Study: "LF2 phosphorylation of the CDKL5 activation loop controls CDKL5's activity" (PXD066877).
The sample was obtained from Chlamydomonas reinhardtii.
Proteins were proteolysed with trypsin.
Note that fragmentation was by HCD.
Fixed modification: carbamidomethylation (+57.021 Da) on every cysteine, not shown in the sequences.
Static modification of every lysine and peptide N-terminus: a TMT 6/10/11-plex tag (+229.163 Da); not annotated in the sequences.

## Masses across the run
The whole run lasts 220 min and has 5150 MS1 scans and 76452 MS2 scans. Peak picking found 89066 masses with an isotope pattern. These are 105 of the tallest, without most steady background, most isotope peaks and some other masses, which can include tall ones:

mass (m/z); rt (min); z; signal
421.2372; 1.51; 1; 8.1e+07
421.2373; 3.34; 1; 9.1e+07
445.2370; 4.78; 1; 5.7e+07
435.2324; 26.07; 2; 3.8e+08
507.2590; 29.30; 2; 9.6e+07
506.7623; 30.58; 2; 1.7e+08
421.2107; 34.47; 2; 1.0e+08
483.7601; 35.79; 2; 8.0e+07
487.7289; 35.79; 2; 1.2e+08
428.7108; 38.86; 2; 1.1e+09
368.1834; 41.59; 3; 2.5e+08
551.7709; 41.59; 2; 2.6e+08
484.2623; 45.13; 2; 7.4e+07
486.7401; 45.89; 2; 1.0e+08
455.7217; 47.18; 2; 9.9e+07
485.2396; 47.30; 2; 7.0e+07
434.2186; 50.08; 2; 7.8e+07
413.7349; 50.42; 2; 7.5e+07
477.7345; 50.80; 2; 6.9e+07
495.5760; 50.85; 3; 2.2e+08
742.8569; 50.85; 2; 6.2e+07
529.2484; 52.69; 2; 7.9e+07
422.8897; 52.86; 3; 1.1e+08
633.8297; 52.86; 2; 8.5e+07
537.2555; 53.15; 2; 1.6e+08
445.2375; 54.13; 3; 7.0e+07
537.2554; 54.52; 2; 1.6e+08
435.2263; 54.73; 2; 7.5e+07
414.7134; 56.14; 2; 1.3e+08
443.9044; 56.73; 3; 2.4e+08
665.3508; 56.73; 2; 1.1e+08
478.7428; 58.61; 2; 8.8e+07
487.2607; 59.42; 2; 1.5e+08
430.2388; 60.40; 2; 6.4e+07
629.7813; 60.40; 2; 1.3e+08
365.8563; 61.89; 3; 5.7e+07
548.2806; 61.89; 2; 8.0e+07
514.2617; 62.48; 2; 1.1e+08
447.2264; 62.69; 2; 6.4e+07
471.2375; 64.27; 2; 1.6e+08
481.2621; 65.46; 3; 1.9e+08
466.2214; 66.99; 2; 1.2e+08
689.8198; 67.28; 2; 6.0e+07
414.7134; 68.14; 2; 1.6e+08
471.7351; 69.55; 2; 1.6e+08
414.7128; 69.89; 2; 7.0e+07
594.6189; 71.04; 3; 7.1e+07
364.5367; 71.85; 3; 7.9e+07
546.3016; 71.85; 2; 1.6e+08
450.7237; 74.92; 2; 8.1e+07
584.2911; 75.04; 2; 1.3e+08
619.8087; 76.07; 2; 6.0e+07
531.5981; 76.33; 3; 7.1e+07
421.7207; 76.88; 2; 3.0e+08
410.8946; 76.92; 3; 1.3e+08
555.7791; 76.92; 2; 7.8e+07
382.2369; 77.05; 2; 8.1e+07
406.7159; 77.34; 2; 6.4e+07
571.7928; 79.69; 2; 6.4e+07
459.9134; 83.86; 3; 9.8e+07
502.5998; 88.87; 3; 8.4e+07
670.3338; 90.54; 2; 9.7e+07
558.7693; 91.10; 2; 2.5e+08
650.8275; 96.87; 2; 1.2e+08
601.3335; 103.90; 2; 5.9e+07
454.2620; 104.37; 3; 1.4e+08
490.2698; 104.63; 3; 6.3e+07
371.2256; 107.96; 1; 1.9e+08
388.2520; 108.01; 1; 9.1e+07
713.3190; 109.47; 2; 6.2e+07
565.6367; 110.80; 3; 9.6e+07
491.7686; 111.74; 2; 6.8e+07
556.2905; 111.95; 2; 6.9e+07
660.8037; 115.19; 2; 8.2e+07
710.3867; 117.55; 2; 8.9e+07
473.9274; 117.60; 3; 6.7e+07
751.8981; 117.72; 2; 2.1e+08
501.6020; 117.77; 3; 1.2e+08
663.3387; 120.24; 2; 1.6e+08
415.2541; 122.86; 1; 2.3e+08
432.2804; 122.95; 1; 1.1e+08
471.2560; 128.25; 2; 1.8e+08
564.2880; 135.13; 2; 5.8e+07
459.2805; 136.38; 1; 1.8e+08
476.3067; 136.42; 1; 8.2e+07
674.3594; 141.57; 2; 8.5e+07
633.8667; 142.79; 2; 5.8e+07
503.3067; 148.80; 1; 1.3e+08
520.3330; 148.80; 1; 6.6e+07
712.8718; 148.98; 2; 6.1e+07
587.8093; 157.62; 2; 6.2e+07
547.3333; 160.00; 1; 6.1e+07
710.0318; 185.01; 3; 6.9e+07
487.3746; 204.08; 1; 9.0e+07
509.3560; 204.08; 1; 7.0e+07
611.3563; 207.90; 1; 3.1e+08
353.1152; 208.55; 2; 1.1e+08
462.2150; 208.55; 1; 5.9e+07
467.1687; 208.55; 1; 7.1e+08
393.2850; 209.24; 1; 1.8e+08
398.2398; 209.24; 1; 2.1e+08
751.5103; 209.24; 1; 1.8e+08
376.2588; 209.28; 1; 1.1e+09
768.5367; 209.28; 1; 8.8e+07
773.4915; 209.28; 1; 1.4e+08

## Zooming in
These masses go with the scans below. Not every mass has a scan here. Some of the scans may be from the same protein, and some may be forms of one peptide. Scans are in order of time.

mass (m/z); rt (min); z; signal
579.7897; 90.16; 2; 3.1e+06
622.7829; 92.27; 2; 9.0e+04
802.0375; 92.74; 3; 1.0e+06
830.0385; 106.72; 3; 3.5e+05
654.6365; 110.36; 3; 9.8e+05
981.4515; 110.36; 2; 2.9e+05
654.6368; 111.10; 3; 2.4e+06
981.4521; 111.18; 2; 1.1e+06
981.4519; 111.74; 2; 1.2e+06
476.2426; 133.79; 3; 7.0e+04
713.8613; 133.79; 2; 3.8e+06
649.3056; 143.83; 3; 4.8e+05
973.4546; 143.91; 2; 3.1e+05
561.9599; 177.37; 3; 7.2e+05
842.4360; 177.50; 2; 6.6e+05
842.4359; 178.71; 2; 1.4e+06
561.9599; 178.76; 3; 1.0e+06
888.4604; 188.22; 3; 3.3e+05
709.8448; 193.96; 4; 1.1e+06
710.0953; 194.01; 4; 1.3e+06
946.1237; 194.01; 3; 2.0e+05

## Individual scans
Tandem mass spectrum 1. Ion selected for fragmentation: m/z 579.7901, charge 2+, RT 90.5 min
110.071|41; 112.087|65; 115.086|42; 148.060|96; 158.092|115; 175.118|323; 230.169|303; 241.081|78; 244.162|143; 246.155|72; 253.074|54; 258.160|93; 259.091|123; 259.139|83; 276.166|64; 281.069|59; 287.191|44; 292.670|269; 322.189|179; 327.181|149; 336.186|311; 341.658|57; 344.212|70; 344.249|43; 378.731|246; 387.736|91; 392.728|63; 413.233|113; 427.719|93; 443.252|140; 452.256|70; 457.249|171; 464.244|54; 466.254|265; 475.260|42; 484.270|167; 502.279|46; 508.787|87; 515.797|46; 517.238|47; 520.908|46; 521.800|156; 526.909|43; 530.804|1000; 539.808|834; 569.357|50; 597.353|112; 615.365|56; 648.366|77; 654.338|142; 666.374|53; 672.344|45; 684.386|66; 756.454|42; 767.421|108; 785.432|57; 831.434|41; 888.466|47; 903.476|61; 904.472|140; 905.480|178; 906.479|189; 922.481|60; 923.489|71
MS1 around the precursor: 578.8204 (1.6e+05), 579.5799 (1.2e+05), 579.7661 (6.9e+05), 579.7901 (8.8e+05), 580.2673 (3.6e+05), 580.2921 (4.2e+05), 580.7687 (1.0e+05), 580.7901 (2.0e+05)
Annotation: y1 175.118 | y2 276.166 | y4 464.244 | y6 648.366 | b1 287.191 | b2 344.212 | y1-NH3 158.092 | y2-NH3 259.139 | b3-H3PO4 413.233 | b4-H3PO4 484.270 | b5-H3PO4 597.353 | b6-H3PO4 684.386 | b7-H3PO4 785.432 | prec-H3PO4 2+ 530.804 | imm R-NH3 112.087 | tag ion 230.169
Rank 1: GGS(ph)ALSTTR [0.99]
Protein: Ion transport domain-containing protein (CHLRE_02g112200v5, A0A2K3E314)

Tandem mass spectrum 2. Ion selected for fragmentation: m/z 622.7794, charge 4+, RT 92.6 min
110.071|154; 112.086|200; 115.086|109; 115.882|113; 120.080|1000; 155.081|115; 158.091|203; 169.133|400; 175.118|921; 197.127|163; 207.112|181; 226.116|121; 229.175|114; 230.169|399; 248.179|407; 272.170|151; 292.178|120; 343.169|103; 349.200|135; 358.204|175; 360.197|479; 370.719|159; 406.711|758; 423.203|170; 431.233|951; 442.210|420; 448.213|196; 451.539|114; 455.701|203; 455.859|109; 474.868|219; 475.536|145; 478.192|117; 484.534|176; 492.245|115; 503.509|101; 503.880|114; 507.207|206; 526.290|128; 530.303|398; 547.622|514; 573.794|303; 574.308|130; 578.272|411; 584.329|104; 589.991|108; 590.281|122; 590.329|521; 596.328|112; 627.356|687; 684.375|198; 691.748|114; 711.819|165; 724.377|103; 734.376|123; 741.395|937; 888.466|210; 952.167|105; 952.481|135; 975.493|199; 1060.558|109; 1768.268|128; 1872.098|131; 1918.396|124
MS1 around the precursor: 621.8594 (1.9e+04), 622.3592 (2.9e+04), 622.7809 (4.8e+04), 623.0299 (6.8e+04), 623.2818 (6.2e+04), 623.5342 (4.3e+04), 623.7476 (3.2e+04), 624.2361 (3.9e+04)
Annotation: y1 175.118 | y4 360.197 | y5 431.233 | y6 530.303 | y7 627.356 | y8 684.375 | y9 741.395 | y10 888.466 | y11 975.493 | y1-NH3 158.091 | y4-NH3 343.169 | y9-NH3 724.377 | b3-H3PO4 2+ 292.178 | b4-H3PO4 2+ 349.200 | internal GP 155.081 | internal PV-CO 169.133 | internal PV 197.127 | imm R-NH3 112.086 | imm F 120.080 | tag ion 230.169
Rank 1: RQS(ph)NNGNDGM(ox)GGSFGGPVAGGAR [0.90]; or RQSNNGNDGM(ox)GGS(ph)FGGPVAGGAR [0.05]
Protein: Ion transport domain-containing protein (CHLRE_02g112200v5, A0A2K3E314)

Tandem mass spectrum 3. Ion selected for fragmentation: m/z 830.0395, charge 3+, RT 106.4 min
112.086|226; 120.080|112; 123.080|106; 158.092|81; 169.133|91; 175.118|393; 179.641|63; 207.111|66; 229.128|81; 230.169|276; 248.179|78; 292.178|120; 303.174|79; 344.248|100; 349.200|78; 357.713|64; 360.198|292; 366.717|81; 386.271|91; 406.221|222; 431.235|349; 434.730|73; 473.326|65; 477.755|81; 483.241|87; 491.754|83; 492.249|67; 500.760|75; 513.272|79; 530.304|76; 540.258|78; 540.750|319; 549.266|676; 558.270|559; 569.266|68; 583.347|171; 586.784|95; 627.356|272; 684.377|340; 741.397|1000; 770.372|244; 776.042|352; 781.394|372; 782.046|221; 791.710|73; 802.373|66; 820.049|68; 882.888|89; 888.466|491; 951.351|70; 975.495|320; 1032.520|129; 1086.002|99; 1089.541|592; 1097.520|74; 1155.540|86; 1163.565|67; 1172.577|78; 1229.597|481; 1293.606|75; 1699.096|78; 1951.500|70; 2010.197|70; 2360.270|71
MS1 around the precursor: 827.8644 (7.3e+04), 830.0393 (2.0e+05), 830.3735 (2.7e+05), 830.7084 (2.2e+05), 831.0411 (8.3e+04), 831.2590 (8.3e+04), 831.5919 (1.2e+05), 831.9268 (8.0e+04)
Same neutral mass as scan 2, at another charge, but 14 min later. Recurring here: that scan's y4, y5, y6, y7, y8, y9, y10 and y11.
Annotation: y1 175.118 | y3 303.174 | y4 360.198 | y5 431.235 | y6 530.304 | y7 627.356 | y8 684.377 | y9 741.397 | y10 888.466 | y11 975.495 | y12 1032.520 | y13 1089.541 | y15 1293.606 | b1 386.271 | y1-NH3 158.092 | y2-NH3 229.128 | y6-NH3 513.272 | y14-CH4SO 1172.577 | y15-CH4SO 1229.597 | b3-H3PO4 583.347 | b3-H3PO4 2+ 292.178 | b4-H3PO4 2+ 349.200 | b5-H3PO4 2+ 406.221 | b6-H3PO4 2+ 434.730 | b7-H3PO4 2+ 491.754 | b8-H3PO4 1097.520 | b8-H3PO4 2+ 549.266 | imm R-NH3 112.086 | imm F 120.080 | tag ion 230.169
Rank 1: RQS(ph)NNGNDGM(ox)GGSFGGPVAGGAR [0.99]
Protein: Ion transport domain-containing protein (CHLRE_02g112200v5, A0A2K3E314)

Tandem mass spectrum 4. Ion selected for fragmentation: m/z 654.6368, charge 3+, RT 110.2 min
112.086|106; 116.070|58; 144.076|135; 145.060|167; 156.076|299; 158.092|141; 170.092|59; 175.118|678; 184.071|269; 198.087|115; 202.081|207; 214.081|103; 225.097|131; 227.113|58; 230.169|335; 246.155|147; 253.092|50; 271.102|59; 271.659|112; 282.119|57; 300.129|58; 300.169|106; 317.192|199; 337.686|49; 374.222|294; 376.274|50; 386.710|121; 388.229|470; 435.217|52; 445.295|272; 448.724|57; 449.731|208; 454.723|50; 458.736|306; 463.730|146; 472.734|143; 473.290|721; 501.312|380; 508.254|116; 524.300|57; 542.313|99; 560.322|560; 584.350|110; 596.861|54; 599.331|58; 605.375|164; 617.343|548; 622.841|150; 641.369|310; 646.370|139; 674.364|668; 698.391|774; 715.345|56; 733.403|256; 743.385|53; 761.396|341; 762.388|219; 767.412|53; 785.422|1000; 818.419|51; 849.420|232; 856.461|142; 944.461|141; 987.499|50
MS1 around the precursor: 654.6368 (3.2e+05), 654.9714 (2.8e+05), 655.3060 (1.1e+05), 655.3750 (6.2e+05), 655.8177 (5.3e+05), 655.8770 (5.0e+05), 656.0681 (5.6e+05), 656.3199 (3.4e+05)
Annotation: y1 175.118 | y2 246.155 | y3 317.192 | y4 388.229 | y5 501.312 | y8 762.388 | y9 849.420 | b2 374.222 | b3 473.290 | b4 560.322 | b5 617.343 | b6 674.364 | b7 761.396 | b8 818.419 | y1-NH3 158.092 | y6-CH4SO 584.350 | y7-CH4SO 641.369 | y8-CH4SO 698.391 | y9-CH4SO 785.422 | y10-CH4SO 856.461 | b4-H2O 542.313 | b5-H2O 599.331 | b7-H2O 743.385 | b10-H3PO4 944.461 | a3 445.295 | a6 646.370 | a7 733.403 | internal SG 145.060 | internal SGG-H2O 184.071 | internal SGG 202.081 | imm R-NH3 112.086 | tag ion 230.169
Rank 1: SGVSGGSGS(ph)GASGGM(ox)LAAAR [0.99]
Protein: Ion transport domain-containing protein (CHLRE_02g112200v5, A0A2K3E314)

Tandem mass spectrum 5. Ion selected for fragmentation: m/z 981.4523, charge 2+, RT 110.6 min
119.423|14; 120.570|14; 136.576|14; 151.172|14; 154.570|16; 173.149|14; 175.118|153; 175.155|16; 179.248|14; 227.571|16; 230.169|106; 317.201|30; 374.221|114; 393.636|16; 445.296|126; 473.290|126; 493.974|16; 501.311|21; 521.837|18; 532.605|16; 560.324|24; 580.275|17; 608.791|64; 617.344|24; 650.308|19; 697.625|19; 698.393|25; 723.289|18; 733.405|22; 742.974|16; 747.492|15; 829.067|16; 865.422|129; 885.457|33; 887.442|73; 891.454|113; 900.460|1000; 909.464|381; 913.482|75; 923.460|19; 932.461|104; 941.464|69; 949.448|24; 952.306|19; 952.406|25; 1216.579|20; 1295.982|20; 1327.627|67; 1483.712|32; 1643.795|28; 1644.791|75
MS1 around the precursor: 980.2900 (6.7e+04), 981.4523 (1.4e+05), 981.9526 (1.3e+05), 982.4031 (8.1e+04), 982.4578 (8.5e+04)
Annotation: y1 175.118 | y5 501.311 | b1 317.201 | b2 374.221 | b3 473.290 | b4 560.324 | b5 617.344 | y8-CH4SO 698.393 | y11-CH4SO 913.482 | b9-H3PO4 887.442 | b14-H3PO4 1216.579 | a3 445.296 | prec-H3PO4 2+ 932.461 | prec-CH4SO 2+ 949.448 | tag ion 230.169
Rank 1: SGVSGGSGS(ph)GASGGM(ox)LAAAR [0.40]; or SGVSGGS(ph)GSGASGGM(ox)LAAAR [0.35]; or SGVSGGSGSGAS(ph)GGM(ox)LAAAR [0.10]
Protein: Ion transport domain-containing protein (CHLRE_02g112200v5, A0A2K3E314)

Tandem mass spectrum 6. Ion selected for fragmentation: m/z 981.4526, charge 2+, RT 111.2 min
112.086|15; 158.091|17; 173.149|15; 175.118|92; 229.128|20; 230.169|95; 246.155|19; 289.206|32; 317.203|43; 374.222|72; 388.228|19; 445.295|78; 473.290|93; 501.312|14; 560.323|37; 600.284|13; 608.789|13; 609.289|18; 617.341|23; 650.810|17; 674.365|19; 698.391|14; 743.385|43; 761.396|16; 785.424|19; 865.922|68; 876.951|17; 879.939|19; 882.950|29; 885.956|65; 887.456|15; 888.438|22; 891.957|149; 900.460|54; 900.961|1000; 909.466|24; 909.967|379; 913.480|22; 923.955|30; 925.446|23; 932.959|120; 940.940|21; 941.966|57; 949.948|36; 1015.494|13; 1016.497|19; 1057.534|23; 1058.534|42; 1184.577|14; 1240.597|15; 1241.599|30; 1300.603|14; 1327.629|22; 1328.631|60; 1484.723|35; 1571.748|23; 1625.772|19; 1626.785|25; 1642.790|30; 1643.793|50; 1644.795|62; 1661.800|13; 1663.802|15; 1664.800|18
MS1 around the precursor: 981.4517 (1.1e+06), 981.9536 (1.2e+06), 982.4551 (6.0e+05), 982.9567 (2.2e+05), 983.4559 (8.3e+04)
The same neutral mass as scan 4, at another charge. Recurring here: scan 4's b4, b5, b6, b7, y1, y2, y4 and y5.
Annotation: y1 175.118 | y2 246.155 | y4 388.228 | y5 501.312 | b1 317.203 | b2 374.222 | b3 473.290 | b4 560.323 | b5 617.341 | b6 674.365 | b7 761.396 | y1-NH3 158.091 | y2-NH3 229.128 | y8-CH4SO 698.391 | y9-CH4SO 785.424 | y11-CH4SO 913.480 | b7-H2O 743.385 | b11-H3PO4 1015.494 | a1 289.206 | a3 445.295 | imm R-NH3 112.086 | tag ion 230.169
Rank 1: SGVSGGSGS(ph)GASGGM(ox)LAAAR [0.80]; or SGVSGGSGSGAS(ph)GGM(ox)LAAAR [0.10]; or SGVSGGS(ph)GSGASGGM(ox)LAAAR [0.05]
Protein: Ion transport domain-containing protein (CHLRE_02g112200v5, A0A2K3E314)

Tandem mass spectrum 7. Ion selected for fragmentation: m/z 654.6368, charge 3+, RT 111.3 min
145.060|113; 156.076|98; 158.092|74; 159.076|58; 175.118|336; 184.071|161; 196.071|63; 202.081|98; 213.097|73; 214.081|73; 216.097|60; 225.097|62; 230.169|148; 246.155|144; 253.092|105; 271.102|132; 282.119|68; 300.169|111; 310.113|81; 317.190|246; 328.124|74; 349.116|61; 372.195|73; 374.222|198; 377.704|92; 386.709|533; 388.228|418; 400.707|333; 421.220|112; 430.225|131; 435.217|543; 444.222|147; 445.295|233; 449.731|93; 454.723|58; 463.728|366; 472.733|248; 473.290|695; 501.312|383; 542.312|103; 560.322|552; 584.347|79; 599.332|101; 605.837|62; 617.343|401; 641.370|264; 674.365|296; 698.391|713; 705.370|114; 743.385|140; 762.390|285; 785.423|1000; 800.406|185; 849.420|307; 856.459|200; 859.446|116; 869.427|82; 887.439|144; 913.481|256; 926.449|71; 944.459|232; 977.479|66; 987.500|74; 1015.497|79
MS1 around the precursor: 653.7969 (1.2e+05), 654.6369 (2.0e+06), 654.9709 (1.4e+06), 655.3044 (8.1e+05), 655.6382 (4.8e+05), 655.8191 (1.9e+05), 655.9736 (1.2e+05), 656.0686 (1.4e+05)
The same precursor as scan 4. A modification may sit on another residue here, which would move the fragments between the two sites. The peaks in common include that scan's b6, y1, y2, y3, y4, y5, y8 and y9.
Annotation: y1 175.118 | y2 246.155 | y3 317.190 | y4 388.228 | y5 501.312 | y7 705.370 | y8 762.390 | y9 849.420 | y11 977.479 | b2 374.222 | b3 473.290 | b4 560.322 | b5 617.343 | b6 674.365 | y1-NH3 158.092 | y3-NH3 300.169 | y6-CH4SO 584.347 | y7-CH4SO 641.370 | y8-CH4SO 698.391 | y9-CH4SO 785.423 | y10-CH4SO 856.459 | y11-CH4SO 913.481 | b4-H2O 542.312 | b5-H2O 599.332 | b7-H3PO4 743.385 | b8-H3PO4 800.406 | b9-H3PO4 887.439 | b10-H3PO4 944.459 | b11-H3PO4 1015.497 | a3 445.295 | internal SG 145.060 | internal AS 159.076 | internal SGG-H2O 184.071 | internal SGG 202.081 | internal SGA 216.097 | internal SGGM(ox) 349.116 | tag ion 230.169
Rank 1: SGVSGGS(ph)GSGASGGM(ox)LAAAR [0.98]
Protein: Ion transport domain-containing protein (CHLRE_02g112200v5, A0A2K3E314)

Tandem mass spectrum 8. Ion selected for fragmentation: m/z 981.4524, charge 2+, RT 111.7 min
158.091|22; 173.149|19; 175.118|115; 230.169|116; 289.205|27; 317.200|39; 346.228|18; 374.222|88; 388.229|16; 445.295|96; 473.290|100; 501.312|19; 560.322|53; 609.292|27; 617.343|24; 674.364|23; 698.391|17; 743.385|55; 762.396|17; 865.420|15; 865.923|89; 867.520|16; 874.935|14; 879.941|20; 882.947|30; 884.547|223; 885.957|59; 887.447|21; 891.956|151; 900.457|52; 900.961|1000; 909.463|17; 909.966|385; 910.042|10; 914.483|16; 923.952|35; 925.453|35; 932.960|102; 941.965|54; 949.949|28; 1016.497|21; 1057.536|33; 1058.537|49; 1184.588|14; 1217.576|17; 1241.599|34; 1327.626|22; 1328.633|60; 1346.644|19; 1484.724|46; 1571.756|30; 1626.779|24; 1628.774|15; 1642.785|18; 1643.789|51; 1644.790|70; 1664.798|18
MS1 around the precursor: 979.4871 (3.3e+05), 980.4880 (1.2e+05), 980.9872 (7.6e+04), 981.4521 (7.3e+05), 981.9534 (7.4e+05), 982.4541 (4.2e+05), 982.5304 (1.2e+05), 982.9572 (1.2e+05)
Same neutral mass as scan 4, in a different charge state. A modification may sit on another residue here, which would move the fragments between the two sites. The peaks in common include that scan's b3, b4, b5, b6, y1, y4, y5 and y8.
Annotation: y1 175.118 | y4 388.229 | y5 501.312 | y8 762.396 | b1 317.200 | b2 374.222 | b3 473.290 | b4 560.322 | b5 617.343 | b6 674.364 | y1-NH3 158.091 | y8-CH4SO 698.391 | y13-CH4SO 1057.536 | b7-H3PO4 743.385 | a1 289.205 | a2 346.228 | a3 445.295 | tag ion 230.169
Rank 1: SGVSGGS(ph)GSGASGGM(ox)LAAAR [0.60]; or SGVSGGSGS(ph)GASGGM(ox)LAAAR [0.25]; or SGVSGGSGSGAS(ph)GGM(ox)LAAAR [0.10]
Protein: Ion transport domain-containing protein (CHLRE_02g112200v5, A0A2K3E314)

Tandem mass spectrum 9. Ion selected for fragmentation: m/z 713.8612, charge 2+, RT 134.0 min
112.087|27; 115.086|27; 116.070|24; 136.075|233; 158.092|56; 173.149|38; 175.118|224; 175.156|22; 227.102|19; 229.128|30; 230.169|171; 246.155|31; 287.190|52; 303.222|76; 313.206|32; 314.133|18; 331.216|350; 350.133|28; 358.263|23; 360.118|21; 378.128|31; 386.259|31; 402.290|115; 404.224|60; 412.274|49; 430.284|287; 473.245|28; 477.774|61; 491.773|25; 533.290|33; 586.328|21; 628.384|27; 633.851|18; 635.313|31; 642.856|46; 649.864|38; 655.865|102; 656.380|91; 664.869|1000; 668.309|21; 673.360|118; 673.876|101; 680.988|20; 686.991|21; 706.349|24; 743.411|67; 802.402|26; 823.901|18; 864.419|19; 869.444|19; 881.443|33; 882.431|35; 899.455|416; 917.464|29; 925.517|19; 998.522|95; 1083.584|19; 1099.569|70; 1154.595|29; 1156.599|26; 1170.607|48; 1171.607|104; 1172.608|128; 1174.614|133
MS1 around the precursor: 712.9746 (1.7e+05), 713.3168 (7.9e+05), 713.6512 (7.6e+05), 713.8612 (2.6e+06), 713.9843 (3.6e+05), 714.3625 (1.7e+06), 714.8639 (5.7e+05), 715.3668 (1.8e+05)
Annotation: y1 175.118 | y2 246.155 | y4 404.224 | b1 331.216 | b2 430.284 | b4 656.380 | b5 743.411 | y1-NH3 158.092 | y2-NH3 229.128 | y5-H3PO4 473.245 | y6-H3PO4 586.328 | y7-H3PO4 673.360 | y8-H3PO4 802.402 | y9-H3PO4 899.455 | y10-H3PO4 998.522 | b2-H2O 412.274 | b7-H3PO4 925.517 | b9-H3PO4 1083.584 | a1 303.222 | a2 402.290 | a4 628.384 | prec-H3PO4 2+ 664.869 | internal PE 227.102 | internal PES 314.133 | imm R-NH3 112.087 | tag ion 230.169
Rank 1: TVPESLS(ph)GTAR [0.99]
Protein: Ion transport domain-containing protein (CHLRE_02g112200v5, A0A2K3E314)

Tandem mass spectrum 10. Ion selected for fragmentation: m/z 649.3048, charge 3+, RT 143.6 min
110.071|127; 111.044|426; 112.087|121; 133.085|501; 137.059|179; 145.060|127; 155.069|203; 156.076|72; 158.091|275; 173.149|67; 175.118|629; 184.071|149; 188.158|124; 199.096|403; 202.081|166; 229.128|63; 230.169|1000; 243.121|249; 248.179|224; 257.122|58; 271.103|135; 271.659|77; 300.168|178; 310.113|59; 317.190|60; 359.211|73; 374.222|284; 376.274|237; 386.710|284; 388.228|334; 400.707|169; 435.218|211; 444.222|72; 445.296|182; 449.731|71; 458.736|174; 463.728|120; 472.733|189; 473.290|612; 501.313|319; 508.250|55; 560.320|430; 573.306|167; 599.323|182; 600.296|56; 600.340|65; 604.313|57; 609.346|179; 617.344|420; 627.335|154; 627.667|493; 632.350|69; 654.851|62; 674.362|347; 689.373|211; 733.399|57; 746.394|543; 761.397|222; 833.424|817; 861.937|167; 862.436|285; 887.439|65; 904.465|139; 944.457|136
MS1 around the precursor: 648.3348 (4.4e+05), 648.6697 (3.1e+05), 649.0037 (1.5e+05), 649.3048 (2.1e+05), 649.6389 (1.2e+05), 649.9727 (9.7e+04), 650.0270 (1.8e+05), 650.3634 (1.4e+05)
Relative to scan 4, this peptide measures about 16.00 Da lighter. The peaks in common include scan 4's b4, b5, b6, b7, y1, y3, y4 and y5. Shifted by that mass: that scan's y8 to 746.394, y9 to 833.424.
Annotation: y1 175.118 | y3 317.190 | y4 388.228 | y5 501.313 | y6 632.350 | y7 689.373 | y8 746.394 | y9 833.424 | y10 904.465 | b2 374.222 | b3 473.290 | b4 560.320 | b5 617.344 | b6 674.362 | b7 761.397 | y1-NH3 158.091 | y2-NH3 229.128 | y3-NH3 300.168 | y10-NH3 2+ 444.222 | y11-NH3 2+ 472.733 | b9-H3PO4 887.439 | b10-H3PO4 944.457 | a3 445.296 | a7 733.399 | internal SG 145.060 | internal SGG-H2O 184.071 | internal SGG 202.081 | imm R-NH3 112.087 | tag ion 230.169
Rank 1: SGVSGGSGS(ph)GASGGMLAAAR [0.60]; or SGVSGGS(ph)GSGASGGMLAAAR [0.35]
Protein: Ion transport domain-containing protein (CHLRE_02g112200v5, A0A2K3E314)

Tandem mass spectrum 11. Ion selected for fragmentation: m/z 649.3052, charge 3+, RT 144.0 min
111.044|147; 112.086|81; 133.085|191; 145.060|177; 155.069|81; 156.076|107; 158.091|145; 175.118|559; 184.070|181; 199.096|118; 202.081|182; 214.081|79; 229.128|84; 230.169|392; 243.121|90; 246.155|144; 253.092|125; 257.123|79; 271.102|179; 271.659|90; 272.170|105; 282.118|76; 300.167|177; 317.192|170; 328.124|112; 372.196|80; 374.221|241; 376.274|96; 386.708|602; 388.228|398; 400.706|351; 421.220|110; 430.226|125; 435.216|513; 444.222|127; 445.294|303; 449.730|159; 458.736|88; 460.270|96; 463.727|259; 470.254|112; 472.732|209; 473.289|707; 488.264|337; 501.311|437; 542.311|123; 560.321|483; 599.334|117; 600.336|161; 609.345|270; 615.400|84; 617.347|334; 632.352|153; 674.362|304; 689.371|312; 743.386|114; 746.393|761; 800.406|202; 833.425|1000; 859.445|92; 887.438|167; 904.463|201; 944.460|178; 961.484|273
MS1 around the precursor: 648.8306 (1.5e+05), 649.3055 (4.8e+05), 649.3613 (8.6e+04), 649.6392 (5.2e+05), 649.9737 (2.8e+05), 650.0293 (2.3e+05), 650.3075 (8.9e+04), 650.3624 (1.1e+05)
Against scan 4, the neutral mass is about 15.99 Da lighter. Recurring here: that scan's b4, b5, b6, y1, y2, y3, y4 and y5. Moved by the same mass: that scan's y8 to 746.393, y9 to 833.425.
Annotation: y1 175.118 | y2 246.155 | y3 317.192 | y4 388.228 | y5 501.311 | y6 632.352 | y7 689.371 | y8 746.393 | y9 833.425 | y10 904.463 | y11 961.484 | b2 374.221 | b3 473.289 | b4 560.321 | b5 617.347 | b6 674.362 | y1-NH3 158.091 | y2-NH3 229.128 | y3-NH3 300.167 | y10-NH3 2+ 444.222 | y11-NH3 2+ 472.732 | b4-H2O 542.311 | b5-H2O 599.334 | b7-H3PO4 743.386 | b8-H3PO4 800.406 | b9-H3PO4 887.438 | b10-H3PO4 944.460 | a3 445.294 | internal SG 145.060 | internal SGG-H2O 184.070 | internal SGG 202.081 | imm R-NH3 112.086 | tag ion 230.169
Rank 1: SGVSGGS(ph)GSGASGGMLAAAR [0.98]
Protein: Ion transport domain-containing protein (CHLRE_02g112200v5, A0A2K3E314)

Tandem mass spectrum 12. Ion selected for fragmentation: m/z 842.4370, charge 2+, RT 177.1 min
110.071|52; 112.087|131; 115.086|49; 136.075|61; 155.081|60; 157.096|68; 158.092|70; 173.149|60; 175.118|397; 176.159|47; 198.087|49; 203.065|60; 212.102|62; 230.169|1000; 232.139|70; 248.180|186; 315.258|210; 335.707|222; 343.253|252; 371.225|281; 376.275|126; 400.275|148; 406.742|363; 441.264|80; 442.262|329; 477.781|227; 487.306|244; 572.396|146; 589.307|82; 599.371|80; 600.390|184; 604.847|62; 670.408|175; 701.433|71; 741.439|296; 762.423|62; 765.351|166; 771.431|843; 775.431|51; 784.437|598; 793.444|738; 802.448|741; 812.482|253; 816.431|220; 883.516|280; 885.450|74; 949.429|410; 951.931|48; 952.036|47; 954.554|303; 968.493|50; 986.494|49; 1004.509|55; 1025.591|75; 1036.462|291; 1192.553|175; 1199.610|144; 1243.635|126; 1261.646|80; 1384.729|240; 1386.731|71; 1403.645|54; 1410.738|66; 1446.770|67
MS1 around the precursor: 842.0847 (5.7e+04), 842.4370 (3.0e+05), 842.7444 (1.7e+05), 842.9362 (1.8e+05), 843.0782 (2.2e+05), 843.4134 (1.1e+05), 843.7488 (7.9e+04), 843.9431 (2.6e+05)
Annotation: y1 175.118 | y6 589.307 | y9 816.431 | b1 343.253 | b2 400.275 | b3 487.306 | b4 600.390 | b5 701.433 | y1-NH3 158.092 | y10-H3PO4 885.450 | y11-H3PO4 986.494 | y14-H3PO4 1243.635 | a1 315.258 | a4 572.396 | prec-H3PO4 2+ 793.444 | imm R-NH3 112.087 | tag ion 230.169
Rank 1: LGSITS(ph)GGLGQGTAR [0.98]
Protein: Ion transport domain-containing protein (CHLRE_02g112200v5, A0A2K3E314)

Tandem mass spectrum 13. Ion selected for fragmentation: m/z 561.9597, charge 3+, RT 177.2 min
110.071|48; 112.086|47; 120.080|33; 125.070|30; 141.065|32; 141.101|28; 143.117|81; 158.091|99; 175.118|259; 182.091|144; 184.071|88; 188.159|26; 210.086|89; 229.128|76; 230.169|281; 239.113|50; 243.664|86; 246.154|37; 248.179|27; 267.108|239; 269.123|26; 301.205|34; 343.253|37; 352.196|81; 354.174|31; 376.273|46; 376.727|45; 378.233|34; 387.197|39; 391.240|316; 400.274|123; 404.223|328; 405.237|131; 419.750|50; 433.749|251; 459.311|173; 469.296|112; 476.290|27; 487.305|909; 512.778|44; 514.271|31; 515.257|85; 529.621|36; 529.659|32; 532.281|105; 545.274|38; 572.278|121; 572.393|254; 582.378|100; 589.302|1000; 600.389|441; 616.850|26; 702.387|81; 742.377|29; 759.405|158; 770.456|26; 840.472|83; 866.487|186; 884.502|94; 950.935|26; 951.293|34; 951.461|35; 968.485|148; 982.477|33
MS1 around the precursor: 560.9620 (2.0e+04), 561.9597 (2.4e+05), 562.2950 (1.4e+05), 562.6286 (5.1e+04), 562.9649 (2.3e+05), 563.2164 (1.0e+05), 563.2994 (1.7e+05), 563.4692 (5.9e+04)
The same neutral mass as scan 12, at another charge and at about the same time. Shared peaks include that scan's b1, b2, b3, b4, y1 and y6.
Annotation: y1 175.118 | y2 246.154 | y4 404.223 | y5 532.281 | y6 589.302 | y7 702.387 | y8 759.405 | b1 343.253 | b2 400.274 | b3 487.305 | b4 600.389 | b8 982.477 | y1-NH3 158.091 | y2-NH3 229.128 | y4-NH3 387.197 | y5-H2O 514.271 | y5-NH3 515.257 | y6-NH3 572.278 | y8-NH3 742.377 | b3-H2O 469.296 | b4-H2O 582.378 | b6-H3PO4 770.456 | b8-H3PO4 884.502 | a3 459.311 | a4 572.393 | imm R-NH3 112.086 | tag ion 230.169
Rank 1: LGSITS(ph)GGLGQGTAR [0.85]; or LGSIT(ph)SGGLGQGTAR [0.15]
Protein: Ion transport domain-containing protein (CHLRE_02g112200v5, A0A2K3E314)

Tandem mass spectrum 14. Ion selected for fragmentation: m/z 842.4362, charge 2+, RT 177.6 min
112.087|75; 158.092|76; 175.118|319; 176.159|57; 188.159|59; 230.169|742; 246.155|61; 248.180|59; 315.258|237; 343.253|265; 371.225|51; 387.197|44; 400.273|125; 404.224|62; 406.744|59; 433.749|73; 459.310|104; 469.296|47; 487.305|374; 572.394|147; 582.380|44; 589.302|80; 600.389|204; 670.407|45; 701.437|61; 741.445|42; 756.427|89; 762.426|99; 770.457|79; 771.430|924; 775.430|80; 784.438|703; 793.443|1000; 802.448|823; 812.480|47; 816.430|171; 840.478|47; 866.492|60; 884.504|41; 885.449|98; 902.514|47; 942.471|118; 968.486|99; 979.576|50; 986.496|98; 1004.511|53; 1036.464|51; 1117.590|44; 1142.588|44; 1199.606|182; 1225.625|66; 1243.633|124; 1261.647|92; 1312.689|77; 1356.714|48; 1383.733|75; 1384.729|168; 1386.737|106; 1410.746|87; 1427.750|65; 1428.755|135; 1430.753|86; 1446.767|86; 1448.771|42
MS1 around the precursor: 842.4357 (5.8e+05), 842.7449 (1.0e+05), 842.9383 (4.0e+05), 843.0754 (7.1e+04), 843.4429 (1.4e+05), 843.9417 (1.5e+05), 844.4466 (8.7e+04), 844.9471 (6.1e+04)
Same neutral mass as scan 13, in a different charge state and at about the same time. Shared peaks include that scan's b1, b2, b3, b4, y1, y2, y4 and y6.
Annotation: y1 175.118 | y2 246.155 | y4 404.224 | y6 589.302 | y9 816.430 | b1 343.253 | b2 400.273 | b3 487.305 | b4 600.389 | b5 701.437 | y1-NH3 158.092 | y4-NH3 387.197 | y10-H3PO4 885.449 | y11-H3PO4 986.496 | y14-H3PO4 1243.633 | b3-H2O 469.296 | b4-H2O 582.380 | b6-H3PO4 770.457 | b8-H3PO4 884.504 | a1 315.258 | a3 459.310 | a4 572.394 | prec-H3PO4 2+ 793.443 | imm R-NH3 112.087 | tag ion 230.169
Rank 1: LGSITS(ph)GGLGQGTAR [0.99]
Protein: Ion transport domain-containing protein (CHLRE_02g112200v5, A0A2K3E314)

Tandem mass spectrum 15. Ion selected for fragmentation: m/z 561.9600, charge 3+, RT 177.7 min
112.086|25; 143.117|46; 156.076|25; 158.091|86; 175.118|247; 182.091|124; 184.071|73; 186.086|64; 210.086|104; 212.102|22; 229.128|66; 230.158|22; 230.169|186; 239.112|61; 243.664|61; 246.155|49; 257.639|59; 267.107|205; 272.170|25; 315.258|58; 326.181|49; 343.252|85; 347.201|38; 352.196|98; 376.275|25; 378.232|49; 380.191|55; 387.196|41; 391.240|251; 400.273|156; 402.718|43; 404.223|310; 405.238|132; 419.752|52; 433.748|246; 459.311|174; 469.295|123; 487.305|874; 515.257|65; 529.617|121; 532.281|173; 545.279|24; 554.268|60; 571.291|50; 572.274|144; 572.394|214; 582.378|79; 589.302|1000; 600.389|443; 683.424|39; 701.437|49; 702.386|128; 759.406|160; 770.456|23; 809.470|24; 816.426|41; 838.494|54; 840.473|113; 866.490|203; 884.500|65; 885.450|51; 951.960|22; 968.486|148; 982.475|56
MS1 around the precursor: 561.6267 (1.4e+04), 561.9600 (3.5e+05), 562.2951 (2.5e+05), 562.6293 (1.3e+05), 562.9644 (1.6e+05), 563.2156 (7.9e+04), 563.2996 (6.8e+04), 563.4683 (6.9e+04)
The same neutral mass as scan 14, in a different charge state and at about the same time. Recurring here: that scan's b3, b4, b5, y1, y2, y4, y6 and y9.
Annotation: y1 175.118 | y2 246.155 | y3 347.201 | y4 404.223 | y5 532.281 | y6 589.302 | y7 702.386 | y8 759.406 | y9 816.426 | b1 343.252 | b2 400.273 | b3 487.305 | b4 600.389 | b5 701.437 | b8 982.475 | y1-NH3 158.091 | y2-NH3 229.128 | y4-NH3 387.196 | y5-NH3 515.257 | y5-H2O 2+ 257.639 | y6-H2O 571.291 | y6-NH3 572.274 | y10-H3PO4 885.450 | b3-H2O 469.295 | b4-H2O 582.378 | b5-H2O 683.424 | b6-H3PO4 770.456 | b8-H3PO4 884.500 | a1 315.258 | a3 459.311 | a4 572.394 | internal GQ 186.086 | imm R-NH3 112.086 | tag ion 230.169
Rank 1: LGSITS(ph)GGLGQGTAR [0.99]
Protein: Ion transport domain-containing protein (CHLRE_02g112200v5, A0A2K3E314)

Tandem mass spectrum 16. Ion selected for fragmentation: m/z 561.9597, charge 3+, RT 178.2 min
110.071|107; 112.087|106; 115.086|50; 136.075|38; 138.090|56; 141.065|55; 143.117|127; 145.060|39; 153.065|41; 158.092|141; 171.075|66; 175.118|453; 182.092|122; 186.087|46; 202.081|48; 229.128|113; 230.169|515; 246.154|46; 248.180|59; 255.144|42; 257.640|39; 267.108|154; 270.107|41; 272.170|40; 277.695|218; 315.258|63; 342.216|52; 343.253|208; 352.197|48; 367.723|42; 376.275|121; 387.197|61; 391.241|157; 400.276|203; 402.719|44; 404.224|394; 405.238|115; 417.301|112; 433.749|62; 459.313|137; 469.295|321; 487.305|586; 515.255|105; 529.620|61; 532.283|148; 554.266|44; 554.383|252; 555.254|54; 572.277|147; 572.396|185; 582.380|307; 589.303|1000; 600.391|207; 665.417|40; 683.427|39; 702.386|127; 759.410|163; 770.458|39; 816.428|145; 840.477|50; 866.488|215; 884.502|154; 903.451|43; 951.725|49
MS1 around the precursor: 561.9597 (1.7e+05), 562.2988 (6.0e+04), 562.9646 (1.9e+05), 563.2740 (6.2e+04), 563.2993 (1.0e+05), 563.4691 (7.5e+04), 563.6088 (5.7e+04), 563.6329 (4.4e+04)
The same precursor as scan 13. A modification may sit on another residue here, which would move the fragments between the two sites. The peaks in common include scan 13's b4, y1, y2, y4, y5, y6, y7 and y8.
Annotation: y1 175.118 | y2 246.154 | y4 404.224 | y5 532.283 | y6 589.303 | y7 702.386 | y8 759.410 | y9 816.428 | b1 343.253 | b2 400.276 | b3 487.305 | b4 600.391 | y1-NH3 158.092 | y2-NH3 229.128 | y4-NH3 387.197 | y5-NH3 515.255 | y5-H2O 2+ 257.640 | y6-NH3 572.277 | b3-H2O 469.295 | b4-H2O 582.380 | b5-H3PO4 683.427 | b6-H3PO4 770.458 | b8-H3PO4 884.502 | a1 315.258 | a3 459.313 | a4 572.396 | internal GS 145.060 | internal GQ 186.087 | internal SGG 202.081 | imm R-NH3 112.087 | tag ion 230.169
Rank 1: LGSIT(ph)SGGLGQGTAR [0.90]; or LGSITS(ph)GGLGQGTAR [0.10]
Protein: Ion transport domain-containing protein (CHLRE_02g112200v5, A0A2K3E314)

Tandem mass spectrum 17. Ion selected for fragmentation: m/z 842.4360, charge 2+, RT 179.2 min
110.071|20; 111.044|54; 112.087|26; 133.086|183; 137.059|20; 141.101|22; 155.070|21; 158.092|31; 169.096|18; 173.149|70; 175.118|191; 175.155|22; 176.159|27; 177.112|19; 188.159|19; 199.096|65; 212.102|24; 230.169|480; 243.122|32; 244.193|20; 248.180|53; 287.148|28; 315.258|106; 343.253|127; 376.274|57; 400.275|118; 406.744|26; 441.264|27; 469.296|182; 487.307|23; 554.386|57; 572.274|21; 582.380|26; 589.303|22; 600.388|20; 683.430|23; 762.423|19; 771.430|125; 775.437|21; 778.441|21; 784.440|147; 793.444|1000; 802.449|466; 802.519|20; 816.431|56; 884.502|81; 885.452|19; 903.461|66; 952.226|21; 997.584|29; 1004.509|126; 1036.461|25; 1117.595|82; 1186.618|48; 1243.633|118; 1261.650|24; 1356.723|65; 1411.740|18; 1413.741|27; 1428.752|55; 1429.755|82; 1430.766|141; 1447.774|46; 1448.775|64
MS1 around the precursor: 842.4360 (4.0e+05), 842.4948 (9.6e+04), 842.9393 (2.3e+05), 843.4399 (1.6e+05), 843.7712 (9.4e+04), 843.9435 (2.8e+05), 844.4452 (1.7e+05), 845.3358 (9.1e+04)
The same neutral mass as scan 13, in a different charge state, but 2 min later. A modification may sit on another residue here, which would move the fragments between the two sites. Recurring here: scan 13's b1, b2, y1 and y6.
Annotation: y1 175.118 | y6 589.303 | y9 816.431 | y10 903.461 | y11 1004.509 | y12 1117.595 | b1 343.253 | b2 400.275 | y1-NH3 158.092 | y6-NH3 572.274 | y10-H2O 885.452 | y13-H3PO4 1186.618 | y14-H3PO4 1243.633 | b3-H3PO4 469.296 | b4-H3PO4 582.380 | b5-H3PO4 683.430 | b8-H3PO4 884.502 | b9-H3PO4 997.584 | a1 315.258 | prec-H3PO4 2+ 793.444 | imm R-NH3 112.087 | tag ion 230.169
Rank 1: LGS(ph)ITSGGLGQGTAR [0.98]
Protein: Ion transport domain-containing protein (CHLRE_02g112200v5, A0A2K3E314)

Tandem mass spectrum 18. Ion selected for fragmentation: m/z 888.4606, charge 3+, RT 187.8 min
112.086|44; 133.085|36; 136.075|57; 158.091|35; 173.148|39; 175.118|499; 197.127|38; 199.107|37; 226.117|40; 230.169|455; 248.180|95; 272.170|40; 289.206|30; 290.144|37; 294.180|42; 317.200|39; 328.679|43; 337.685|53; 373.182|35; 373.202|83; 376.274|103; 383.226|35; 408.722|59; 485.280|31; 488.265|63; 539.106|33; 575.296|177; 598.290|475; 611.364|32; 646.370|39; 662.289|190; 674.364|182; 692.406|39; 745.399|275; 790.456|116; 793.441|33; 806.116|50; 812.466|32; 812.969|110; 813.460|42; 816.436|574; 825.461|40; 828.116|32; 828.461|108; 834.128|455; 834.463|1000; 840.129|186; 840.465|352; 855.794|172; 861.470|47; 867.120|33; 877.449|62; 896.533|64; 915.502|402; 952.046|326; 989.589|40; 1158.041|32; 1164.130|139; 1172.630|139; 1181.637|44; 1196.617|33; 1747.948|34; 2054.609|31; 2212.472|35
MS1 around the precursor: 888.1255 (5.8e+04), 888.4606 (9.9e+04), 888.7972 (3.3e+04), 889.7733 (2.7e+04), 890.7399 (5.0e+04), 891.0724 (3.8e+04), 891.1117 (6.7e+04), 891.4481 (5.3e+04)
Annotation: y1 175.118 | y2 290.144 | y5 662.289 | b1 317.200 | b3 488.265 | b4 575.296 | b5 674.364 | b6 745.399 | b7 816.436 | b8 915.502 | b15 2+ 812.466 | y1-NH3 158.091 | y3-CH4SO 373.182 | y5-CH4SO 598.290 | b18-H3PO4 2+ 952.046 | a1 289.206 | a5 646.370 | internal PTLA 383.226 | imm R-NH3 112.086 | tag ion 230.169 | b15 2+ iso1 812.969
Rank 1: SGNSVAAVPTLALGRPVT(ph)PQM(ox)DR selected as M+1 [0.98]
Protein: Ion transport domain-containing protein (CHLRE_02g112200v5, A0A2K3E314)

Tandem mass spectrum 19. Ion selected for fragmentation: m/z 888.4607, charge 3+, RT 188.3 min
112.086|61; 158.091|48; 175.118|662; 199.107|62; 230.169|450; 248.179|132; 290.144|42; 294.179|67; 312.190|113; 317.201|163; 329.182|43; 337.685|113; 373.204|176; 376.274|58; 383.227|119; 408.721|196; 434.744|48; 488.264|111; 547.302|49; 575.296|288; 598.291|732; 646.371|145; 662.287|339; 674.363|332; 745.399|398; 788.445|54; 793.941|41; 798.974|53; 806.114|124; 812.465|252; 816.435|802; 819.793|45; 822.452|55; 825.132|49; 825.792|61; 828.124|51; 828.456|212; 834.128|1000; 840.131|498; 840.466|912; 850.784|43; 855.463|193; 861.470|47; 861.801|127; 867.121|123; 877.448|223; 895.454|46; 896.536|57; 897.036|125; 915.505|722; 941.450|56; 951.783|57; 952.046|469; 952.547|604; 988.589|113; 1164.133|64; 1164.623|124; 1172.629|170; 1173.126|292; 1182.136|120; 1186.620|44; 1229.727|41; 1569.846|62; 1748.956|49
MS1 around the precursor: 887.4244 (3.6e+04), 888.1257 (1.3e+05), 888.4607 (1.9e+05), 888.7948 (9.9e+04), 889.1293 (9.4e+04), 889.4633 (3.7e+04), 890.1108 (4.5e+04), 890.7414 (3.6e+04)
Annotation: y1 175.118 | y2 290.144 | y5 662.287 | b1 317.201 | b3 488.264 | b4 575.296 | b5 674.363 | b6 745.399 | b7 816.435 | b8 915.505 | b15 2+ 812.465 | y1-NH3 158.091 | y5-CH4SO 598.291 | y8-H3PO4 941.450 | b18-H3PO4 2+ 952.046 | a4 547.302 | a5 646.371 | a7 788.445 | prec-H3PO4 3+ 855.463 | internal PTL-H2O 294.179 | internal PTL 312.190 | internal SVAA 329.182 | internal PTLA 383.227 | imm R-NH3 112.086 | tag ion 230.169 | b18-H3PO4 2+ iso1 952.547
Rank 1: SGNSVAAVPTLALGRPVT(ph)PQM(ox)DR selected as M+1 [0.98]
Protein: Ion transport domain-containing protein (CHLRE_02g112200v5, A0A2K3E314)

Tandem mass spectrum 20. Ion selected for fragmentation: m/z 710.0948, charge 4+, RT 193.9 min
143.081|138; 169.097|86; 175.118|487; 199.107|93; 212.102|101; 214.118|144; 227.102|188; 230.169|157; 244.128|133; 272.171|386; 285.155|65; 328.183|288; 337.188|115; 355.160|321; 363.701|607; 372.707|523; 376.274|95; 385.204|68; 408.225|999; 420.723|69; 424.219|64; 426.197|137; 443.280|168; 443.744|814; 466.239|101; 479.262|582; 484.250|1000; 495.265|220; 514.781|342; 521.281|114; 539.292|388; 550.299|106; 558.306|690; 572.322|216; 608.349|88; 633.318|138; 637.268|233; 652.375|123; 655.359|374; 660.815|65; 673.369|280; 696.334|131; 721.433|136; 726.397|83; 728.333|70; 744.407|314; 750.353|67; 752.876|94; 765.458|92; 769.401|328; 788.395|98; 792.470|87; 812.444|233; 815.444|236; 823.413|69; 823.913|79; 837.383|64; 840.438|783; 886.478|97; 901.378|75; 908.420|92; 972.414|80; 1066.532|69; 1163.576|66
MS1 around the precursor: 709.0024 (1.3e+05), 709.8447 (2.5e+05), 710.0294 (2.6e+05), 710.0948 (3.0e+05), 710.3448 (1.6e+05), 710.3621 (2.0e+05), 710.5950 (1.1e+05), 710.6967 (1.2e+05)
Annotation: y1 175.118 | y4 484.250 | b3 443.280 | b4 572.322 | b5 673.369 | b6 744.407 | b7 815.444 | b8 886.478 | y4-H2O 466.239 | y14-H3PO4 2+ 728.333 | b5-H2O 655.359 | b6-H2O 726.397 | internal AAA 214.118 | internal TAA 244.128 | internal AAAA 285.155 | tag ion 230.169
Rank 1: AAAETAAAAAAALAASGSDRPM(ox)T(ph)PPDR selected as M+1 [0.45]; or AAAETAAAAAAALAAS(ph)GSDRPM(ox)TPPDR selected as M+1 [0.25]; or AAAETAAAAAAALAASGS(ph)DRPM(ox)TPPDR selected as M+1 [0.20]
Protein: Ion transport domain-containing protein (CHLRE_02g112200v5, A0A2K3E314)

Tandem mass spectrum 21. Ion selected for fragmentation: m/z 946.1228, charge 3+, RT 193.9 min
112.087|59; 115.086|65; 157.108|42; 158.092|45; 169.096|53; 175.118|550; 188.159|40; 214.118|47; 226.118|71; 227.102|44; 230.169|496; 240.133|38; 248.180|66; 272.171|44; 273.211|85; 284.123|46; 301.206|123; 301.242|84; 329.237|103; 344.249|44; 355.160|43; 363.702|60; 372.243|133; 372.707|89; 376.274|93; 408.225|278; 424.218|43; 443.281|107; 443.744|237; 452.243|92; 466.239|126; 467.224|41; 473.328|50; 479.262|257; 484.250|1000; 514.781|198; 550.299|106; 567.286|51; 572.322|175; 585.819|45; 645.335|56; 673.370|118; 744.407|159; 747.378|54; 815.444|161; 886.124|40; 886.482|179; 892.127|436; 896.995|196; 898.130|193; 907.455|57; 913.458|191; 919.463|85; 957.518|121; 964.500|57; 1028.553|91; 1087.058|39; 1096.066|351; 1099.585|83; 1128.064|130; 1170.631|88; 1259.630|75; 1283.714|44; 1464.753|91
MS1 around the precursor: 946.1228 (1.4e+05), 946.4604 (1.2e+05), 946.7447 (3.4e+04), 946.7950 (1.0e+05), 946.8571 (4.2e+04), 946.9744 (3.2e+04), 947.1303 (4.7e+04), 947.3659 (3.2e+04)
Annotation: y1 175.118 | y4 484.250 | b1 301.206 | b2 372.243 | b3 443.281 | b4 572.322 | b5 673.370 | b6 744.407 | b7 815.444 | b8 886.482 | b9 957.518 | b10 1028.553 | b11 1099.585 | b12 1170.631 | b13 1283.714 | b20 2+ 964.500 | y1-H2O 157.108 | y1-NH3 158.092 | y4-H2O 466.239 | y4-NH3 467.224 | y5-H3PO4 567.286 | b23-H3PO4 2+ 1128.064 | a1 273.211 | a2 344.249 | prec-H3PO4 3+ 913.458 | internal AAA 214.118 | imm R-NH3 112.087 | tag ion 230.169
Rank 1: AAAETAAAAAAALAASGSDRPM(ox)T(ph)PPDR [0.98]
Protein: Ion transport domain-containing protein (CHLRE_02g112200v5, A0A2K3E314)

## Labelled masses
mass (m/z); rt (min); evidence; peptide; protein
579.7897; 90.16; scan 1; GGS(ph)ALSTTR; Ion transport domain-containing protein (A0A2K3E314)
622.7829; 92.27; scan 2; RQS(ph)NNGNDGM(ox)GGSFGGPVAGGAR (site uncertain); Ion transport domain-containing protein (A0A2K3E314)
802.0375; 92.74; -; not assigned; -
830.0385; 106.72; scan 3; RQS(ph)NNGNDGM(ox)GGSFGGPVAGGAR; Ion transport domain-containing protein (A0A2K3E314)
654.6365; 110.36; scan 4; SGVSGGSGS(ph)GASGGM(ox)LAAAR; Ion transport domain-containing protein (A0A2K3E314)
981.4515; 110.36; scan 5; SGVSGGSGS(ph)GASGGM(ox)LAAAR (site uncertain); Ion transport domain-containing protein (A0A2K3E314)
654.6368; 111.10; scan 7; SGVSGGS(ph)GSGASGGM(ox)LAAAR; Ion transport domain-containing protein (A0A2K3E314)
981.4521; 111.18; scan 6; SGVSGGSGS(ph)GASGGM(ox)LAAAR (site uncertain); Ion transport domain-containing protein (A0A2K3E314)
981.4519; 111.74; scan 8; SGVSGGS(ph)GSGASGGM(ox)LAAAR (site uncertain); Ion transport domain-containing protein (A0A2K3E314)
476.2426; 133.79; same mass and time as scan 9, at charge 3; TVPESLS(ph)GTAR; Ion transport domain-containing protein (A0A2K3E314)
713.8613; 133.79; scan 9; TVPESLS(ph)GTAR; Ion transport domain-containing protein (A0A2K3E314)
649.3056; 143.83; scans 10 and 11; SGVSGGS(ph)GSGASGGMLAAAR; Ion transport domain-containing protein (A0A2K3E314)
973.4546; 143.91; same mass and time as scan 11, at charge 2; SGVSGGS(ph)GSGASGGMLAAAR; Ion transport domain-containing protein (A0A2K3E314)
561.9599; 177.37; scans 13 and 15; LGSITS(ph)GGLGQGTAR; Ion transport domain-containing protein (A0A2K3E314)
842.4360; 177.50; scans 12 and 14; LGSITS(ph)GGLGQGTAR; Ion transport domain-containing protein (A0A2K3E314)
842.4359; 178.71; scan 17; LGS(ph)ITSGGLGQGTAR; Ion transport domain-containing protein (A0A2K3E314)
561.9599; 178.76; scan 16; LGSIT(ph)SGGLGQGTAR (site uncertain); Ion transport domain-containing protein (A0A2K3E314)
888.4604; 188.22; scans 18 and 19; SGNSVAAVPTLALGRPVT(ph)PQM(ox)DR selected as M+1; Ion transport domain-containing protein (A0A2K3E314)
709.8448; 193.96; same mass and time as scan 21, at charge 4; AAAETAAAAAAALAASGSDRPM(ox)T(ph)PPDR; Ion transport domain-containing protein (A0A2K3E314)
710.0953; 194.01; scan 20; AAAETAAAAAAALAASGSDRPM(ox)T(ph)PPDR selected as M+1 (site uncertain); Ion transport domain-containing protein (A0A2K3E314)
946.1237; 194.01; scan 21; AAAETAAAAAAALAASGSDRPM(ox)T(ph)PPDR; Ion transport domain-containing protein (A0A2K3E314)

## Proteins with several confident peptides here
- Scans 1, 2, 3, 4, 5, 6, 7, 8, 9, 10, 11, 12, 13, 14, 15, 16, 17, 18, 19, 20 and 21: 7 peptides of Ion transport domain-containing protein (CHLRE_02g112200v5, A0A2K3E314). These scans cover residues 2481-2503, 2678-2727, 2817-2825, 2885-2899 and 2915-2945 of its 2986 residues.